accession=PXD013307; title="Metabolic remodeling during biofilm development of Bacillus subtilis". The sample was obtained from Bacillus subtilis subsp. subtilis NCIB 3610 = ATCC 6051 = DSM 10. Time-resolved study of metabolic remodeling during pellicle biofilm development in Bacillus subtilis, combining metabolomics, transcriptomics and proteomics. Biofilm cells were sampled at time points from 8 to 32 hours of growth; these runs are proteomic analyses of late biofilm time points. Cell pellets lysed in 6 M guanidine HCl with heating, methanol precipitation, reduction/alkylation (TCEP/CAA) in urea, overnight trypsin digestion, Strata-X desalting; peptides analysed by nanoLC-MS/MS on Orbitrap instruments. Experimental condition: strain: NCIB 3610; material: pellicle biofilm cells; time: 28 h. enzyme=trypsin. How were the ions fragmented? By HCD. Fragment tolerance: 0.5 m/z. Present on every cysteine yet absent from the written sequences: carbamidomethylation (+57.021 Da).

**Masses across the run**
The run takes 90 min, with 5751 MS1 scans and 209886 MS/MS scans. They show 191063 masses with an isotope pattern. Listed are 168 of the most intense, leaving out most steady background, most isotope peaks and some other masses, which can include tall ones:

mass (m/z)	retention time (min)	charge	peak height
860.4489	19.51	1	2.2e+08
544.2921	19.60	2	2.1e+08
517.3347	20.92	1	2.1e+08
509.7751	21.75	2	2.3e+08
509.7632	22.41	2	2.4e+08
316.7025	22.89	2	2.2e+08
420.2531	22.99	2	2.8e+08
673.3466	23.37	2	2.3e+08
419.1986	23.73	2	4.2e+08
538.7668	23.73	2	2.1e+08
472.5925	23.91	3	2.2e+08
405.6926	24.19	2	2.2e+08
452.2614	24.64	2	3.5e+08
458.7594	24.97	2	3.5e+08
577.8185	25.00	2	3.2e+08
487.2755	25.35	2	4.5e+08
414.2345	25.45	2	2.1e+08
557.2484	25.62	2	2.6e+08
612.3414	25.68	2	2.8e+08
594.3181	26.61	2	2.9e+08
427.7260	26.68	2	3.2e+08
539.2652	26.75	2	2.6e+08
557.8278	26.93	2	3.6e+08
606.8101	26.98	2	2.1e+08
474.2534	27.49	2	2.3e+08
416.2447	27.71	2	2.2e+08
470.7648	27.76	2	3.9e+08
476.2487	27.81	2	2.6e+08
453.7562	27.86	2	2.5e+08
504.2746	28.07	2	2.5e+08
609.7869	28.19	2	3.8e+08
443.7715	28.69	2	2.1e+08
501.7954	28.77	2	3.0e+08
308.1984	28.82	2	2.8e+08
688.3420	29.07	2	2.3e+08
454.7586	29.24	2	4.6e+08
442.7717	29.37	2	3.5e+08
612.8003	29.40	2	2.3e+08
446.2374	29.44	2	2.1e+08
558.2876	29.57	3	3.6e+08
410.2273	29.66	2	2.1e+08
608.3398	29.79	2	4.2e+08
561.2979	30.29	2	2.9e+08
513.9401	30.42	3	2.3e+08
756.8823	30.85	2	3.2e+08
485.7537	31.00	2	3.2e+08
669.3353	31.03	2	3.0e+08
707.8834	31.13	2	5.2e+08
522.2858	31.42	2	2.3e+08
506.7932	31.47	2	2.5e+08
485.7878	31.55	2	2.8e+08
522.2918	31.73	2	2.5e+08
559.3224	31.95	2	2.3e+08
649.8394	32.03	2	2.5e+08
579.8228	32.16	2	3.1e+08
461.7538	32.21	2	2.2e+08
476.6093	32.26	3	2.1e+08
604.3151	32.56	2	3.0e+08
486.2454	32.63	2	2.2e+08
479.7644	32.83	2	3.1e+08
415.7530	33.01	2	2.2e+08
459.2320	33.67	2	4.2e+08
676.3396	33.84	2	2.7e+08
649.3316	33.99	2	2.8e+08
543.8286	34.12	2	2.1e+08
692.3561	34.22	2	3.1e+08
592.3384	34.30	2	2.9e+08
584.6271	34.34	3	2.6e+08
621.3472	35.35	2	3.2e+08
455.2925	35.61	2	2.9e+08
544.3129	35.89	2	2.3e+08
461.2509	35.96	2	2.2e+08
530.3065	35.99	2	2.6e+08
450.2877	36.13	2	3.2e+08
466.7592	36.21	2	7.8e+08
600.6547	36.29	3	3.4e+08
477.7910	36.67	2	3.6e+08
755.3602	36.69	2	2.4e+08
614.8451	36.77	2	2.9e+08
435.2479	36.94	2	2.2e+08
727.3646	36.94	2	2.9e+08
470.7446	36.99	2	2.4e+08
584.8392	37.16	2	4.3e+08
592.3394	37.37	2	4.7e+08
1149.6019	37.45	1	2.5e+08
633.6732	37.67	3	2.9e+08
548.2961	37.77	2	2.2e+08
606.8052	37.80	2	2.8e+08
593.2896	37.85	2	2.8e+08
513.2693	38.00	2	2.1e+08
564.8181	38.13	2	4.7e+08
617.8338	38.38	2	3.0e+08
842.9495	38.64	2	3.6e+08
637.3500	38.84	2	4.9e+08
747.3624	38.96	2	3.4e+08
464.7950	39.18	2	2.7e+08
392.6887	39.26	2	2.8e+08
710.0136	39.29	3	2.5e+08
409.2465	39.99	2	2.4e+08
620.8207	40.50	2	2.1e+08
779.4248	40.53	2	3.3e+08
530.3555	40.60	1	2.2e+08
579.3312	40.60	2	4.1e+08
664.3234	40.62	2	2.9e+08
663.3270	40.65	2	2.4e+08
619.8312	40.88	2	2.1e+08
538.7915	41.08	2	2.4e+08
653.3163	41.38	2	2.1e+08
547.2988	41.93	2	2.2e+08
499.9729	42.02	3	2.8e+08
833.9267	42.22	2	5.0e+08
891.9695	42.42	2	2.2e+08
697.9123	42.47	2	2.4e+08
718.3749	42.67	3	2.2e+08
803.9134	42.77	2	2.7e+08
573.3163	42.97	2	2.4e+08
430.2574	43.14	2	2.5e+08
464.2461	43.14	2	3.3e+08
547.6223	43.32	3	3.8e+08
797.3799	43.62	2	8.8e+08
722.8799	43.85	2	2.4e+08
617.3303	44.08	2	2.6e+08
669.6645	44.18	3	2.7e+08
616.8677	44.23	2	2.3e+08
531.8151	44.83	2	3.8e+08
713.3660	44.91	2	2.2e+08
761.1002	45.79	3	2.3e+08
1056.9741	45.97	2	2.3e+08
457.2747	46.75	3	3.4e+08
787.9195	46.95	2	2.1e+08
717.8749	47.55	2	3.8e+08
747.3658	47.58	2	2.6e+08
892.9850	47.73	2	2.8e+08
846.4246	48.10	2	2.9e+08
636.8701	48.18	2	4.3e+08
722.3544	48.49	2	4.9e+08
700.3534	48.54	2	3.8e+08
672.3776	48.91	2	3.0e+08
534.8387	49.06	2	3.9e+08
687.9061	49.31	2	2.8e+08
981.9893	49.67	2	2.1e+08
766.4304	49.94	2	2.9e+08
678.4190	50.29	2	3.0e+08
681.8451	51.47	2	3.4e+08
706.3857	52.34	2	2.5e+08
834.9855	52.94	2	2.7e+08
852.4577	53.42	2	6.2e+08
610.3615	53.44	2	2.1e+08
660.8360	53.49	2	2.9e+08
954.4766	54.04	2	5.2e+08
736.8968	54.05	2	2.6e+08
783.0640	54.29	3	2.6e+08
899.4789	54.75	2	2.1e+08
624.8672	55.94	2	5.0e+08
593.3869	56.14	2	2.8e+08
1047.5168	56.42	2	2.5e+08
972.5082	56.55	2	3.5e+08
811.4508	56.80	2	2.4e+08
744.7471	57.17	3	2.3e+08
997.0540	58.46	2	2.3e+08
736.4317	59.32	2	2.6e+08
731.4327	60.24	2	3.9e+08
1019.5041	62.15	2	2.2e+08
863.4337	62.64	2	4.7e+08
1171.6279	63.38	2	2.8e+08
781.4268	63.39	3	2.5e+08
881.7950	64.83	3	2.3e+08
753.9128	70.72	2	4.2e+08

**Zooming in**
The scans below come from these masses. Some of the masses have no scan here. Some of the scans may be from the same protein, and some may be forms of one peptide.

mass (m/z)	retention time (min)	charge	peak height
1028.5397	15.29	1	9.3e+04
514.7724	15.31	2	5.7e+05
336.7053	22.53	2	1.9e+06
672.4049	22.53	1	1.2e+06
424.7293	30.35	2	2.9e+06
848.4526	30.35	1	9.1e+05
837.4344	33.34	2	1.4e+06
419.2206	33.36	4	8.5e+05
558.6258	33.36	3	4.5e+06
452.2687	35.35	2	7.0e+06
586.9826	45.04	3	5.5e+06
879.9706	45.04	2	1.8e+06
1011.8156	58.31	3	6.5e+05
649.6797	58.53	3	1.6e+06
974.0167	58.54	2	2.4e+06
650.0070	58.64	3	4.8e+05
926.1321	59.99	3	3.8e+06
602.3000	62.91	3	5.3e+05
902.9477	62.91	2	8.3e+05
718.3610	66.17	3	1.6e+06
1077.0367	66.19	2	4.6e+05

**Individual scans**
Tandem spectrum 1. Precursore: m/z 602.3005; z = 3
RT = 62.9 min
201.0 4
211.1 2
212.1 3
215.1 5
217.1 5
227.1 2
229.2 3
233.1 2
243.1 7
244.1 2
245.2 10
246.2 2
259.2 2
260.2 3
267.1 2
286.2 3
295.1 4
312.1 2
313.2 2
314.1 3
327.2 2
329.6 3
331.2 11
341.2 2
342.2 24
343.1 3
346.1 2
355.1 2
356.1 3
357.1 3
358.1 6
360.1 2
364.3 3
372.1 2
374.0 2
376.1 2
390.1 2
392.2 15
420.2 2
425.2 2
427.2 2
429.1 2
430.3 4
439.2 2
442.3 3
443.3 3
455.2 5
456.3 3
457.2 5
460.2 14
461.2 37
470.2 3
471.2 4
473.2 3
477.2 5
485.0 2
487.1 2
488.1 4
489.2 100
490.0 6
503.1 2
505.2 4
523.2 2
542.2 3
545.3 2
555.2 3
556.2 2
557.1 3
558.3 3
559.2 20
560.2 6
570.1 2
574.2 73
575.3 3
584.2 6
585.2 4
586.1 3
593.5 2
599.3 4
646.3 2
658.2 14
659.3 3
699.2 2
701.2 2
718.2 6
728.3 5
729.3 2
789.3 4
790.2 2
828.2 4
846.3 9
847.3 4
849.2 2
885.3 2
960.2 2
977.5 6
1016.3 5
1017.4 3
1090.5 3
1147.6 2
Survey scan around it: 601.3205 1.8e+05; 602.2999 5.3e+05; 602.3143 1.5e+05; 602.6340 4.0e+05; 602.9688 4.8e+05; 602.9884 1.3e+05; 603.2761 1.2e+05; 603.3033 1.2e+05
ID: LEDVLEEMGMVVEGVR [99%]
Source protein: Glycerol-3-phosphate dehydrogenase [NAD(P)+] (gpsA, P46919)
Fragment ions: [(489.2, "y9(2+)"), (574.2, "b10(2+)"), (559.2, "y5"), (658.2, "y6"), (460.2, "y4"), (331.2, "y3"), (846.3, "y15(2+) or y8"), (243.1, "b2"), (560.2, "y5 M+1"), (977.5, "y9"), (358.1, "b3"), (457.2, "b4"), (215.1, "a2"), (659.3, "y6 M+1"), (314.1, "y3-17"), (442.3, "y4-18"), (699.2, "b6"), (313.2, "y3-18")]

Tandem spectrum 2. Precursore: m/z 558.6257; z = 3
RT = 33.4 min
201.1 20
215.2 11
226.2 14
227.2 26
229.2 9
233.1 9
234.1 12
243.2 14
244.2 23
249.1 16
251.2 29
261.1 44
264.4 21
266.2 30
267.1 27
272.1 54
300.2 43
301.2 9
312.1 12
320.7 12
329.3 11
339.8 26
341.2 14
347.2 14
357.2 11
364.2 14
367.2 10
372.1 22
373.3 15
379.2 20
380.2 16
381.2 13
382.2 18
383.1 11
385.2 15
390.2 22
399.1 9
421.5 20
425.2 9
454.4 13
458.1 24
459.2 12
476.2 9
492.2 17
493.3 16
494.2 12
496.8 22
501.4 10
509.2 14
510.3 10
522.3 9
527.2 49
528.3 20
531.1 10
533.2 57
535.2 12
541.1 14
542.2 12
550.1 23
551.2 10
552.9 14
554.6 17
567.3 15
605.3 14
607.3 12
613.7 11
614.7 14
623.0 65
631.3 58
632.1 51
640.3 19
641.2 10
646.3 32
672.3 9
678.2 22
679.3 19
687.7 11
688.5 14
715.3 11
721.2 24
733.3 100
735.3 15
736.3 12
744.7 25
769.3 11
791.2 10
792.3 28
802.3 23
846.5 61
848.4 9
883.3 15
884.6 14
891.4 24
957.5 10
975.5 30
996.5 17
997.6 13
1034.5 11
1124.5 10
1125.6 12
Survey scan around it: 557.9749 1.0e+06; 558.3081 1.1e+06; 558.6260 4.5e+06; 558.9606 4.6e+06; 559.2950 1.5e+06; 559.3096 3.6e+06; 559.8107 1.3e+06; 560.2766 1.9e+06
ID: ADLIHQINELHENK [99%]
Source protein: Glycerol-3-phosphate dehydrogenase [NAD(P)+] (gpsA, P46919)
Fragment ions: [(631.3, "y10(2+)"), (272.1, "a3"), (527.2, "y4"), (261.1, "y2"), (300.2, "b3"), (339.8, "b6(2+)"), (678.2, "b6"), (390.2, "y3"), (528.3, "y4 M+1"), (640.3, "y5"), (996.5, "y8"), (883.3, "y7"), (997.6, "y8 M+1"), (769.3, "y6"), (1034.5, "b9"), (1124.5, "y9"), (641.2, "y5 M+1")]

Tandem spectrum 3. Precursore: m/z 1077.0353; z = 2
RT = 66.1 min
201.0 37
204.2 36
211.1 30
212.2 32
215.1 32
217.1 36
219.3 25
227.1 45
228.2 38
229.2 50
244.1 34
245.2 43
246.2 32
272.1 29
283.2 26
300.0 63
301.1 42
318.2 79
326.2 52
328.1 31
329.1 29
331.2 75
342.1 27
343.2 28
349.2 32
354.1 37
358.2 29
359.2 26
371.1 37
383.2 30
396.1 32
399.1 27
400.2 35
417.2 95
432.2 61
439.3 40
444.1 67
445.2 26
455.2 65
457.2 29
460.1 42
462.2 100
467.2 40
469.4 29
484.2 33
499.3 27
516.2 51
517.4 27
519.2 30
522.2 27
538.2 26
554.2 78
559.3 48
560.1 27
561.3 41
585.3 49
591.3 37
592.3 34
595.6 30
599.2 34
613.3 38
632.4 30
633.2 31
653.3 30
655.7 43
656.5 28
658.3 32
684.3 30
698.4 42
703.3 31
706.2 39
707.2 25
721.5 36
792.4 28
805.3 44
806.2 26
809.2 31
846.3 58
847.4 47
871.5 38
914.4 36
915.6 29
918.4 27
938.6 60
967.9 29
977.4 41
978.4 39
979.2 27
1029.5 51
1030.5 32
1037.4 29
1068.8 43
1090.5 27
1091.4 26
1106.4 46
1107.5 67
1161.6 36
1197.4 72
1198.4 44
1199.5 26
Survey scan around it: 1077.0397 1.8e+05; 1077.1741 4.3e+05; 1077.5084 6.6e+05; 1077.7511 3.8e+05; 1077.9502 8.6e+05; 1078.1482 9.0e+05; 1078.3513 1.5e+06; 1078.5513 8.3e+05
Relative to scan 1, this peptide measures about 348.18 Da heavier. Shared peaks include scan 1's y3, y4, y5, y6 and y9. Moved by the same mass: that scan's b2 to 591.3 (b5 here), b3 to 706.2 (b6 here), b4 to 805.3 (b7 here).
ID: GYKLEDVLEEMGMVVEGVR [99%]
Source protein: Glycerol-3-phosphate dehydrogenase [NAD(P)+] (gpsA, P46919)
Fragment ions: [(462.2, "b4"), (331.2, "y3"), (846.3, "y8 or y15(2+)"), (559.3, "y5"), (1106.4, "y10"), (805.3, "b7"), (460.1, "y4"), (977.4, "y9"), (706.2, "b6"), (591.3, "b5"), (349.2, "b3"), (658.3, "y6"), (918.4, "b8"), (806.2, "b7 M+1")]

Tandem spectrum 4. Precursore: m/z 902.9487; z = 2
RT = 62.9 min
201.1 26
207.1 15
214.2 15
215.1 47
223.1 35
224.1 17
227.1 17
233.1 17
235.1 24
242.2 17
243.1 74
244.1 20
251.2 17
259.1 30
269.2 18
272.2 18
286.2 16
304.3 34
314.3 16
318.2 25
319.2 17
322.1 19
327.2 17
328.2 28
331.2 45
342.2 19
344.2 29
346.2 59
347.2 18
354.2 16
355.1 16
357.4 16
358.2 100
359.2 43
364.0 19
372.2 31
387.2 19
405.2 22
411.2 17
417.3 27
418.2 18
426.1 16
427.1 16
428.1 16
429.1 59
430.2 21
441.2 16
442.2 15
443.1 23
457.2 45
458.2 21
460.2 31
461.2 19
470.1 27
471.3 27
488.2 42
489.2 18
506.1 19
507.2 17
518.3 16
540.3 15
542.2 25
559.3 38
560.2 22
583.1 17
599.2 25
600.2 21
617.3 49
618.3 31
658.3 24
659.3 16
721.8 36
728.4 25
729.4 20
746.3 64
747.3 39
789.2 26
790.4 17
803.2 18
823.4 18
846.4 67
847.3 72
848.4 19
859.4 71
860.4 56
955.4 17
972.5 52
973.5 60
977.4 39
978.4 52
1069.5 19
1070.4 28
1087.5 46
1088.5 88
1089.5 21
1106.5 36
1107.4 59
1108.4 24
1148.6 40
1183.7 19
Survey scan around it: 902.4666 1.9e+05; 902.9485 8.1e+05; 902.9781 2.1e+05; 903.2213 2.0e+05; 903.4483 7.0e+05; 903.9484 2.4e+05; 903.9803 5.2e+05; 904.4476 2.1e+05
The same neutral mass as scan 1, at another charge and at about the same time. Shared peaks include that scan's b2, b3, b4, y3, y4, y5, y6 and y9.
ID: LEDVLEEMGMVVEGVR [99%]
Source protein: Glycerol-3-phosphate dehydrogenase [NAD(P)+] (gpsA, P46919)
Fragment ions: [(358.2, "b3"), (243.1, "b2"), (846.4, "y8"), (215.1, "a2"), (457.2, "b4"), (331.2, "y3"), (977.4, "y9"), (559.3, "y5"), (1106.5, "y10"), (460.2, "y4"), (789.2, "y7"), (542.2, "a5 or y5-17"), (658.3, "y6")]

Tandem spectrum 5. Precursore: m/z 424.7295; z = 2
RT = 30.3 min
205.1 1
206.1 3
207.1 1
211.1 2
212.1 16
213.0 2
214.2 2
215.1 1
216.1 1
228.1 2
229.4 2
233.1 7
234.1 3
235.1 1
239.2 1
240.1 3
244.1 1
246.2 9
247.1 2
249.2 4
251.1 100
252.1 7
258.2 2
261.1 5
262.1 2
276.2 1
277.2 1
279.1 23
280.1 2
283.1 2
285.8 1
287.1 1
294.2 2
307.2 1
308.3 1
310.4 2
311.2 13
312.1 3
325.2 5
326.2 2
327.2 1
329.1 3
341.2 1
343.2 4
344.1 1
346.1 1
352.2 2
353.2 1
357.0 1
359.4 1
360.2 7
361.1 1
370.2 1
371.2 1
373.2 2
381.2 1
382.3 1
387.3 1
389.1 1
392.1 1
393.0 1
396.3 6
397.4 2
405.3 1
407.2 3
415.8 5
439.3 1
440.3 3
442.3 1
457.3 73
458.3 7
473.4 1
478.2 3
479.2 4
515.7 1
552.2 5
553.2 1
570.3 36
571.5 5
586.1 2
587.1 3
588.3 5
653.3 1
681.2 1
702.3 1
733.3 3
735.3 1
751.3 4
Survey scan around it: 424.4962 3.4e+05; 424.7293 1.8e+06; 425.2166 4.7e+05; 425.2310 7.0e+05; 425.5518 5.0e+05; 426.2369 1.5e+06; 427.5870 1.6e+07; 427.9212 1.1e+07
ID: DYLPNVK [99%]
Source protein: Glycerol-3-phosphate dehydrogenase [NAD(P)+] (gpsA, P46919)
Fragment ions: [(251.1, "a2"), (457.3, "y4"), (570.3, "y5"), (279.1, "b2"), (246.2, "y2"), (360.2, "y3"), (458.3, "y4 M+1"), (261.1, "b2-18"), (571.5, "y5 M+1"), (343.2, "y3-17"), (440.3, "y4-17"), (361.1, "y3 M+1")]

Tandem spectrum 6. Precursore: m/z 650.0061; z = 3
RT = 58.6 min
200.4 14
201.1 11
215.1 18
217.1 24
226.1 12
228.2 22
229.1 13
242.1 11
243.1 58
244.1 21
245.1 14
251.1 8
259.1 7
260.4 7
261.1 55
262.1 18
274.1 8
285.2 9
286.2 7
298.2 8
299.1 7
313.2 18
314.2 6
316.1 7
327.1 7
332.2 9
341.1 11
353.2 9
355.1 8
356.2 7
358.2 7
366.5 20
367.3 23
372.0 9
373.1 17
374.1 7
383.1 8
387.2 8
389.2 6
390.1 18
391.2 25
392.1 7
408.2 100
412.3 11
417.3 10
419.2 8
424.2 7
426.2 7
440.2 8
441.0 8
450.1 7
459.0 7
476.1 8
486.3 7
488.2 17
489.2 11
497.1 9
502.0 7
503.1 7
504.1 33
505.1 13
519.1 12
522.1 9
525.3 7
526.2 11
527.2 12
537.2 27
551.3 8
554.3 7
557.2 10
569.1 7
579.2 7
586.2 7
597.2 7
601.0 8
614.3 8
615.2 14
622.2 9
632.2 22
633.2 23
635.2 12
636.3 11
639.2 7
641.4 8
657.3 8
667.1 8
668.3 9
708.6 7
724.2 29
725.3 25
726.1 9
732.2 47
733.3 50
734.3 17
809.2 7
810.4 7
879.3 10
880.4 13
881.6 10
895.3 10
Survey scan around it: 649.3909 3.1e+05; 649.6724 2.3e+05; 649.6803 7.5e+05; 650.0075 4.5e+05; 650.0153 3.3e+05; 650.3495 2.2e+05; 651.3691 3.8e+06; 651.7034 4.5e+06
ID: N(deam)IIALAAGITDGLGYGDNAK [65%] or NIIALAAGITDGLGYGDN(deam)AK [15%]
Localization is not certain.
Source protein: Glycerol-3-phosphate dehydrogenase [NAD(P)+] (gpsA, P46919), if the peptide is right
Fragment ions, assuming the first: [(504.1, "y5"), (724.2, "y7"), (526.2, "b5"), (201.1, "a2 or y2-17"), (332.2, "y3"), (668.3, "b7"), (667.1, "y6"), (597.2, "b6")]

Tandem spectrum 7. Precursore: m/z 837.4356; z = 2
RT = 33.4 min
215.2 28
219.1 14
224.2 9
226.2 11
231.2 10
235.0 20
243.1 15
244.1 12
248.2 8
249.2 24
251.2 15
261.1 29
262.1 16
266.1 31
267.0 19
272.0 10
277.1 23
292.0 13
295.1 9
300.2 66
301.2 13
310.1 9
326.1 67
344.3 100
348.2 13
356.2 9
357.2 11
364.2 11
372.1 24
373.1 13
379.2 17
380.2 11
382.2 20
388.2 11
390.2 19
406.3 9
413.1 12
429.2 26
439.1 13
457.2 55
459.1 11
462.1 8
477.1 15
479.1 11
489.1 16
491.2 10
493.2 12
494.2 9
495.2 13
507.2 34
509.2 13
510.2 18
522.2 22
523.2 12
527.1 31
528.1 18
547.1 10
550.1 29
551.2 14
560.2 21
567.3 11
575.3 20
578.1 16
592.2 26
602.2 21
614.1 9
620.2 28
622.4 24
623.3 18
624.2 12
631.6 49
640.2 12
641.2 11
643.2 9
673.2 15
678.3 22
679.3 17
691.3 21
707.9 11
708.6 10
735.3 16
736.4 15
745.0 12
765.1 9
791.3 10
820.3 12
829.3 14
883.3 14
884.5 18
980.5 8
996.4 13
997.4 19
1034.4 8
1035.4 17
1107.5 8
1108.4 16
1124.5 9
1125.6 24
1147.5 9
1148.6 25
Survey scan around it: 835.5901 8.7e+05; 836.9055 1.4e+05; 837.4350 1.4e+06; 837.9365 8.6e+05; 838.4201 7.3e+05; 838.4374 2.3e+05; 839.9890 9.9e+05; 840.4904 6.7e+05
Same neutral mass as scan 2, at another charge and at about the same time. Shared peaks include scan 2's y2, y3, y4, y5, y7, y8, y9 and y10(2+).
ID: ADLIHQINELHENK [99%]
Source protein: Glycerol-3-phosphate dehydrogenase [NAD(P)+] (gpsA, P46919)
Fragment ions: [(300.2, "b3"), (631.6, "y10(2+)"), (527.1, "y4"), (550.1, "b5"), (261.1, "y2"), (678.3, "b6"), (522.2, "a5"), (390.2, "y3"), (243.1, "y2-18"), (883.3, "y7"), (551.2, "b5 M+1"), (996.4, "y8"), (640.2, "y5"), (413.1, "b4"), (272.0, "a3"), (791.3, "b7"), (1124.5, "y9"), (1147.5, "b10"), (1034.4, "b9")]

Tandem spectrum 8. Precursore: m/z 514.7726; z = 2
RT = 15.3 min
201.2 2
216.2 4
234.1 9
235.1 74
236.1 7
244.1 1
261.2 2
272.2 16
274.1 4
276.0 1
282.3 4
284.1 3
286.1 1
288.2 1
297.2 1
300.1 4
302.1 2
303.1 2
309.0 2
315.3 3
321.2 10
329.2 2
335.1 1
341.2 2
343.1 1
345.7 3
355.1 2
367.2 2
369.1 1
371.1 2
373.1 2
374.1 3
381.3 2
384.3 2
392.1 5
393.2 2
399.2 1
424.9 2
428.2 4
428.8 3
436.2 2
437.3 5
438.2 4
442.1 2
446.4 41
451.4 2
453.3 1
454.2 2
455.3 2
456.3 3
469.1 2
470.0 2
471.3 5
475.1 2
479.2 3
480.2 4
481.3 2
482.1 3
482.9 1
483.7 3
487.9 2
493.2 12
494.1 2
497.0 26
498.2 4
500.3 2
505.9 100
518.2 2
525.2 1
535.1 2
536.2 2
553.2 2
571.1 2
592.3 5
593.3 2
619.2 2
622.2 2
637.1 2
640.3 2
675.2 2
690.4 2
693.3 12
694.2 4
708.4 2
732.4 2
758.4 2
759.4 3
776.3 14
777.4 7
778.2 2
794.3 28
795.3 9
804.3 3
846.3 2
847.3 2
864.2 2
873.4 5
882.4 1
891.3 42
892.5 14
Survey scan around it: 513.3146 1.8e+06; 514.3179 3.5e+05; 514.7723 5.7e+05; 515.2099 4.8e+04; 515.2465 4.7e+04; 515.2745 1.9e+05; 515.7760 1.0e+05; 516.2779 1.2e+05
ID: HPTTVTASSK [99%]
Source protein: Glycerol-3-phosphate dehydrogenase [NAD(P)+] (gpsA, P46919)
Fragment ions: [(505.9, "p-18(2+)"), (235.1, "b2"), (891.3, "y9"), (446.4, "y9(2+)"), (794.3, "y8"), (892.5, "y9 M+1"), (776.3, "y8-18"), (693.3, "y7"), (493.2, "y5"), (321.2, "y3"), (234.1, "y2"), (592.3, "y6"), (873.4, "y9-18"), (392.1, "y4"), (694.2, "y7 M+1"), (374.1, "y4-18"), (690.4, "b7-18"), (475.1, "y5-18"), (494.1, "y5 M+1"), (708.4, "b7"), (536.2, "b5"), (593.3, "y6 M+1"), (393.2, "y4 M+1")]

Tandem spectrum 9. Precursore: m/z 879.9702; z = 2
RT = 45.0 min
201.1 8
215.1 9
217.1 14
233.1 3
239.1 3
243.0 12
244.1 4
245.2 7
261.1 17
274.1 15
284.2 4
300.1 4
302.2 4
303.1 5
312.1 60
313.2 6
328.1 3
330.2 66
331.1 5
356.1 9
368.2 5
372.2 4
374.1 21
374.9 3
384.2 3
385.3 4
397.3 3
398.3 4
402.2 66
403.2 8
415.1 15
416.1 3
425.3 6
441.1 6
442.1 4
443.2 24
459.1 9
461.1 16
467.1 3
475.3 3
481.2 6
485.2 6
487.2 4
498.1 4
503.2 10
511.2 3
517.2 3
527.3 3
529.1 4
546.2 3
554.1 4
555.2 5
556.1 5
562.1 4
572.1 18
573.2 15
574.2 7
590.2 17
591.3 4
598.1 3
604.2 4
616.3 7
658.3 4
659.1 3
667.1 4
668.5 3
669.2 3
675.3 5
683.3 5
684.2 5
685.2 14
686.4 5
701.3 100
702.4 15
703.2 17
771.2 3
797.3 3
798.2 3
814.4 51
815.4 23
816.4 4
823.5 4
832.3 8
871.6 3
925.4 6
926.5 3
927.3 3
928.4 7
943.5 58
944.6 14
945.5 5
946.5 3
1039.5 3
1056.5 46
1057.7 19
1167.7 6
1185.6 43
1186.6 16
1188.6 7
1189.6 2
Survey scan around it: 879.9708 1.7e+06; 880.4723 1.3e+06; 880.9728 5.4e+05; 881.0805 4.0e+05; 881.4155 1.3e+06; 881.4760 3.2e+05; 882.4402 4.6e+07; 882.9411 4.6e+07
ID: ISEIMEIELPSDVRK [99%]
Source protein: Glycerol-3-phosphate dehydrogenase [NAD(P)+] (gpsA, P46919)
Fragment ions: [(701.3, "y6"), (330.2, "b3"), (402.2, "y3"), (312.1, "b3-18"), (943.5, "y8"), (814.4, "y7"), (1056.5, "y9"), (1185.6, "y10"), (443.2, "b4"), (815.4, "y7 M+1"), (1057.7, "y9 M+1"), (703.2, "b6"), (1186.6, "y10 M+1"), (702.4, "y6 M+1"), (415.1, "a4"), (944.6, "y8 M+1"), (685.2, "b6-18"), (403.2, "y3 M+1"), (201.1, "b2"), (425.3, "b4-18"), (1167.7, "y10-18"), (683.3, "y6-18"), (675.3, "a6"), (686.4, "b6-18 M+1"), (303.1, "y2"), (556.1, "b5-18"), (604.2, "y5"), (302.2, "a3"), (927.3, "b8-18"), (517.2, "y4"), (384.2, "y3-18"), (1039.5, "y9-17"), (546.2, "a5")]

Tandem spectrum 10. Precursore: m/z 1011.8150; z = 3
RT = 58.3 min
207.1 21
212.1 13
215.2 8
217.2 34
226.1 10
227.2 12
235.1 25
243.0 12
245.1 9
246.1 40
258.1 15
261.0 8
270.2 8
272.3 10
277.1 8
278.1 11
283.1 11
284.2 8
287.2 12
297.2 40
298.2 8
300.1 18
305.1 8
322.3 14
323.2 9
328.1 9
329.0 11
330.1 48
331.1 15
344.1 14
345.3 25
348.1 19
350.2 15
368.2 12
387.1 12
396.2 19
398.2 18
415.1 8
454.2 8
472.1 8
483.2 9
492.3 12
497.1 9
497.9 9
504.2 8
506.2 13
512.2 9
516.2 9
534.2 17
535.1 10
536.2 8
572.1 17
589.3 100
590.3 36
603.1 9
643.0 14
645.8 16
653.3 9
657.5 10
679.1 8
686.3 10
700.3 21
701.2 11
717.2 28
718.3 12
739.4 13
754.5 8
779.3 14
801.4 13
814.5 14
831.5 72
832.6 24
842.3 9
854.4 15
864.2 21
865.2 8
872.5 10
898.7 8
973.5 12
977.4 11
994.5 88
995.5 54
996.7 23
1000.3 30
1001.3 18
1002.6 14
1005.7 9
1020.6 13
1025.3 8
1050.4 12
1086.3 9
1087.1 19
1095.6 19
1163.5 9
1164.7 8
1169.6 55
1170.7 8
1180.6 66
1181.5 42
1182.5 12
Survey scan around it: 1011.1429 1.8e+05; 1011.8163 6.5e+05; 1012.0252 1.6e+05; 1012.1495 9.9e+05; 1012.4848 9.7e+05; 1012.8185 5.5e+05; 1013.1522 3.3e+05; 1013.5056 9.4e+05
ID: FSLWYFRPQGDCPAQWYNQPFVAR [99%]
Source protein: Cell wall hydrolase CwlJ (cwlJ, P42249)
Fragment ions: [(589.3, "y5"), (994.5, "y8"), (831.5, "y7"), (1180.6, "y9"), (995.5, "y8 M+1"), (330.1, "b3-18"), (1181.5, "y9 M+1"), (246.1, "y2"), (590.3, "y5 M+1"), (217.2, "b2-18"), (717.2, "y6"), (235.1, "b2"), (345.3, "y3"), (832.6, "y7 M+1"), (207.1, "a2"), (1095.6, "y18(2+)"), (348.1, "b3"), (534.2, "b4"), (779.3, "b12(2+)"), (1020.6, "b16(2+)"), (718.3, "y6 M+1"), (492.3, "y4"), (977.4, "y8-17"), (328.1, "y3-17"), (1163.5, "y9-17")]

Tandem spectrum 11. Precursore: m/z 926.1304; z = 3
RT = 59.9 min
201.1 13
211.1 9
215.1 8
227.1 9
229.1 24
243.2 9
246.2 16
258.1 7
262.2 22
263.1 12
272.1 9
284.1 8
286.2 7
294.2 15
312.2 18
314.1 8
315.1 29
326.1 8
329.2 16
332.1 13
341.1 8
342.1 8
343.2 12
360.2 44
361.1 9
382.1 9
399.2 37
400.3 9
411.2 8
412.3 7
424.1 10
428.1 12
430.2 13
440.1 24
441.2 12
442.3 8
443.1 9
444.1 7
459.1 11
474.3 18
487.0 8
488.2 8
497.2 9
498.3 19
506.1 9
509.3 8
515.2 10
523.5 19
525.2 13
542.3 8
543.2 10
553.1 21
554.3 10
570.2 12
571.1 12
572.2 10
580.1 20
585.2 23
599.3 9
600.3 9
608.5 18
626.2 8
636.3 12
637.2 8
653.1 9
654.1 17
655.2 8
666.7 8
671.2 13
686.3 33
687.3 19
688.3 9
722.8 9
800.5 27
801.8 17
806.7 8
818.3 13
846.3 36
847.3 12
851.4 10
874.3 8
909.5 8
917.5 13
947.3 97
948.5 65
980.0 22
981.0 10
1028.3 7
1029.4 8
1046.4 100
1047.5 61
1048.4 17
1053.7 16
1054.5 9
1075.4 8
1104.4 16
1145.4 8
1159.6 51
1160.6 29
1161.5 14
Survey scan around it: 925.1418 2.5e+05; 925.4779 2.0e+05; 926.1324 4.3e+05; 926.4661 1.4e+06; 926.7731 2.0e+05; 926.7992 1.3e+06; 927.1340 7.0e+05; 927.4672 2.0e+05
ID: MGGNPLTFSGLTGVGDLIVTCTSVHSR [99%]
Source protein: Glycerol-3-phosphate dehydrogenase [NAD(P)+] (gpsA, P46919)
Fragment ions: [(1046.4, "y9"), (947.3, "y8"), (948.5, "y8 M+1"), (1047.5, "y9 M+1"), (1159.6, "y10"), (360.2, "b4"), (399.2, "y3"), (846.3, "y7"), (686.3, "y6"), (440.1, "b5-17"), (585.2, "y5"), (262.2, "y2"), (980.0, "y19(2+)"), (498.3, "y4"), (1053.7, "y20(2+)"), (246.2, "b3"), (818.3, "b8"), (671.2, "b7"), (847.3, "y7 M+1"), (570.2, "b6"), (851.4, "y16(2+)"), (382.1, "y3-17"), (361.1, "b4 M+1"), (400.3, "y3 M+1"), (722.8, "y13(2+)"), (1029.4, "y9-17"), (1075.4, "b11"), (542.3, "a6"), (806.7, "y23(3+)"), (666.7, "b14(2+)")]

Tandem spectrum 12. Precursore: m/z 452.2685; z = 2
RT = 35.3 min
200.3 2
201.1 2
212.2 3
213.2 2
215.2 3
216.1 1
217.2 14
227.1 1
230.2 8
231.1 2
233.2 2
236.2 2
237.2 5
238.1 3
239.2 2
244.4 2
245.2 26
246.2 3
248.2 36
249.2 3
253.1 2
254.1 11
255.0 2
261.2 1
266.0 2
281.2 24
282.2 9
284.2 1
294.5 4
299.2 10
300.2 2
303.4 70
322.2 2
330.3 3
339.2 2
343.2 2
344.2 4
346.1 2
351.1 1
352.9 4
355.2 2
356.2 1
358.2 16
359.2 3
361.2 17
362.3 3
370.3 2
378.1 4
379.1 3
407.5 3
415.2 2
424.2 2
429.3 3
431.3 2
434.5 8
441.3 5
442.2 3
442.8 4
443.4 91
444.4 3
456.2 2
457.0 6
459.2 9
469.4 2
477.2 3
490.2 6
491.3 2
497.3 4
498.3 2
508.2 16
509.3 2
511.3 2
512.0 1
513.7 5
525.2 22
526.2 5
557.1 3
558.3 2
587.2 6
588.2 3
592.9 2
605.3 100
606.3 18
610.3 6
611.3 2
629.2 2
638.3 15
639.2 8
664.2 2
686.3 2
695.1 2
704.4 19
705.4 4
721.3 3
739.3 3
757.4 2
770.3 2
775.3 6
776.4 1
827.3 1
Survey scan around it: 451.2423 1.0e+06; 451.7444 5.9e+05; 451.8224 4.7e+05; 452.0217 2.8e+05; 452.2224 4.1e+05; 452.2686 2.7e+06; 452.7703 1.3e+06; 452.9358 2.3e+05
ID: QAVPFITK [99%]
Source protein: Glycerol-3-phosphate dehydrogenase [NAD(P)+] (gpsA, P46919)
Fragment ions: [(605.3, "y5"), (443.4, "p-18(2+)"), (303.4, "y5(2+)"), (248.2, "y2"), (281.2, "b3-18"), (525.2, "b5-18"), (704.4, "y6"), (606.3, "y5 M+1"), (361.2, "y3"), (508.2, "y4"), (638.3, "b6-18"), (299.2, "b3"), (775.3, "y7"), (705.4, "y6 M+1"), (378.1, "b4-18"), (739.3, "b7-18"), (362.3, "y3 M+1"), (343.2, "y3-18"), (509.3, "y4 M+1"), (776.4, "y7 M+1")]

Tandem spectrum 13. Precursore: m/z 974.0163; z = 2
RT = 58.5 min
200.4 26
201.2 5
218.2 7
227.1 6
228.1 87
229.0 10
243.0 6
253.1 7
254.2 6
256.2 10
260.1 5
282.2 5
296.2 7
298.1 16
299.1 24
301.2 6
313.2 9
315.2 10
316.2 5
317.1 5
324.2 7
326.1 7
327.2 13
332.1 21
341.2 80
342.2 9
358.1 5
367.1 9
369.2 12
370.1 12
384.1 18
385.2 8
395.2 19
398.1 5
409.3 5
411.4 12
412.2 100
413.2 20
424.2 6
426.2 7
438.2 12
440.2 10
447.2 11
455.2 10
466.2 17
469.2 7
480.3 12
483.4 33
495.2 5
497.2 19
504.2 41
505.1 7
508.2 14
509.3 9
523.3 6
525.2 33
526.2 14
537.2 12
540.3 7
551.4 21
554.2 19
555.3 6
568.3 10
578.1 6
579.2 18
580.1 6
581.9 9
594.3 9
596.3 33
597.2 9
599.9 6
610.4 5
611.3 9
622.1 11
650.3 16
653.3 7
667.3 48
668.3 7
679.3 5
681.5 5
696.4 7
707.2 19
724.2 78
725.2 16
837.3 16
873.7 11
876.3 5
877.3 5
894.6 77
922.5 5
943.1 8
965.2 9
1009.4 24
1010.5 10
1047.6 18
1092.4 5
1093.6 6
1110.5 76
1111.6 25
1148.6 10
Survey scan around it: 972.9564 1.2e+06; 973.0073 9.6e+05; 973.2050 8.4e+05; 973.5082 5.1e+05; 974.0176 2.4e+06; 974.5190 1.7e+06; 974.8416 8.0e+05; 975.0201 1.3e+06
ID: NIIALAAGITDGLGYGDNAK [99%]
Source protein: Glycerol-3-phosphate dehydrogenase [NAD(P)+] (gpsA, P46919)
Fragment ions: [(412.2, "b4"), (228.1, "b2"), (341.2, "b3"), (724.2, "y7"), (1110.5, "y11 or b12"), (667.3, "b7 or y6"), (504.2, "y5"), (596.3, "b6"), (525.2, "b5"), (1009.4, "y10"), (332.1, "y3"), (413.2, "b4 M+1"), (497.2, "a5"), (707.2, "y7-17 or b8-17"), (395.2, "b4-17"), (384.1, "a4"), (650.3, "b7-17"), (725.2, "y7 M+1"), (837.3, "y8"), (508.2, "b5-17"), (526.2, "b5 M+1"), (447.2, "y4"), (1010.5, "y10 M+1"), (568.3, "a6"), (965.2, "p-18(2+)"), (597.2, "b6 M+1"), (313.2, "a3"), (324.2, "b3-17"), (218.2, "y2"), (696.4, "a8"), (1093.6, "b12-17"), (877.3, "y9-17"), (1092.4, "y11-18"), (876.3, "y9-18")]

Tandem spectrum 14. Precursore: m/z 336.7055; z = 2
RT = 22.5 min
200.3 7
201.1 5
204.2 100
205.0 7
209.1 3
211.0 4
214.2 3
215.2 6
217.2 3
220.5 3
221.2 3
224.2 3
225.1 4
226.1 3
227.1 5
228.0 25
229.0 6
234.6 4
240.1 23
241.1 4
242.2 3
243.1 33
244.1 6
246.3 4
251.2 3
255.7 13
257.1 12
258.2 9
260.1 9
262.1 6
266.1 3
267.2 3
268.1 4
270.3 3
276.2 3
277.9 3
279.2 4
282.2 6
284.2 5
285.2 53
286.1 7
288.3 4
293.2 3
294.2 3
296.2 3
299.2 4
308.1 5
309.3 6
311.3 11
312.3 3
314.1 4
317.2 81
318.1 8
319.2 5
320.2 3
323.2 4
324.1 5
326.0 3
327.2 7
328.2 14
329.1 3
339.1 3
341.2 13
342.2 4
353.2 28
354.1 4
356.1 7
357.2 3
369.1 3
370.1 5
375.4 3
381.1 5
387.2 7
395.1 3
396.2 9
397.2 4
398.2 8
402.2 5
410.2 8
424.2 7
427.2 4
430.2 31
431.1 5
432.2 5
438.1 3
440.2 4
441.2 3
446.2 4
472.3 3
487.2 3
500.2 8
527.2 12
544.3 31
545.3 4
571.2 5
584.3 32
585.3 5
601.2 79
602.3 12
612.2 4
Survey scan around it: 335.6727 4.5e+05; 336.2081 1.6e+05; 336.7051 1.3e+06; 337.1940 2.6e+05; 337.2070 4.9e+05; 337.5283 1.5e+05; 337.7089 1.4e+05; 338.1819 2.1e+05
ID: AGNLLGK [95%]
Source protein: Glycerol-3-phosphate dehydrogenase [NAD(P)+] (gpsA, P46919)
Fragment ions: [(204.2, "y2"), (317.2, "y3"), (601.2, "y6"), (243.1, "b3"), (544.3, "y5"), (430.2, "y4"), (602.3, "y6 M+1"), (356.1, "b4"), (431.1, "y4 M+1"), (545.3, "y5 M+1")]

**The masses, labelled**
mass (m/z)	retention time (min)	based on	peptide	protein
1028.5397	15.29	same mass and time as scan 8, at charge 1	HPTTVTASSK	gpsA
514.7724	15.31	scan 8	HPTTVTASSK	gpsA
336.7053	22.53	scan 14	AGNLLGK	gpsA
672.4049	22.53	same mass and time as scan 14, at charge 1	AGNLLGK	gpsA
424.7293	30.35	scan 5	DYLPNVK	gpsA
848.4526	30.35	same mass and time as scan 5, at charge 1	DYLPNVK	gpsA
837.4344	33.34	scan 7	ADLIHQINELHENK	gpsA
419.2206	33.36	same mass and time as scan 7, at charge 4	ADLIHQINELHENK	gpsA
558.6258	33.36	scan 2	ADLIHQINELHENK	gpsA
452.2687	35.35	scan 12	QAVPFITK	gpsA
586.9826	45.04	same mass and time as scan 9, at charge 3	ISEIMEIELPSDVRK	gpsA
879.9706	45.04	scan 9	ISEIMEIELPSDVRK	gpsA
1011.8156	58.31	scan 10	FSLWYFRPQGDCPAQWYNQPFVAR	cwlJ
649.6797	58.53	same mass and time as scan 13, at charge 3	NIIALAAGITDGLGYGDNAK	gpsA
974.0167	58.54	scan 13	NIIALAAGITDGLGYGDNAK	gpsA
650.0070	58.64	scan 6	N(deam)IIALAAGITDGLGYGDNAK (uncertain)	gpsA, if the peptide is right
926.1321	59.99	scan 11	MGGNPLTFSGLTGVGDLIVTCTSVHSR	gpsA
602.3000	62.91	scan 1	LEDVLEEMGMVVEGVR	gpsA
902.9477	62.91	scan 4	LEDVLEEMGMVVEGVR	gpsA
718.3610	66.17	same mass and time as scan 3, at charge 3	GYKLEDVLEEMGMVVEGVR	gpsA
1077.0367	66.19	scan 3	GYKLEDVLEEMGMVVEGVR	gpsA

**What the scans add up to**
- Scans 1, 2, 3, 4, 5, 7, 8, 9, 11, 12, 13 and 14: 10 peptides of Glycerol-3-phosphate dehydrogenase [NAD(P)+] (gpsA, P46919). These scans cover residues 34-54, 90-97, 116-130, 148-157, 193-212, 230-256 and 260-285 of its 345 residues. Scan 6 may belong here too.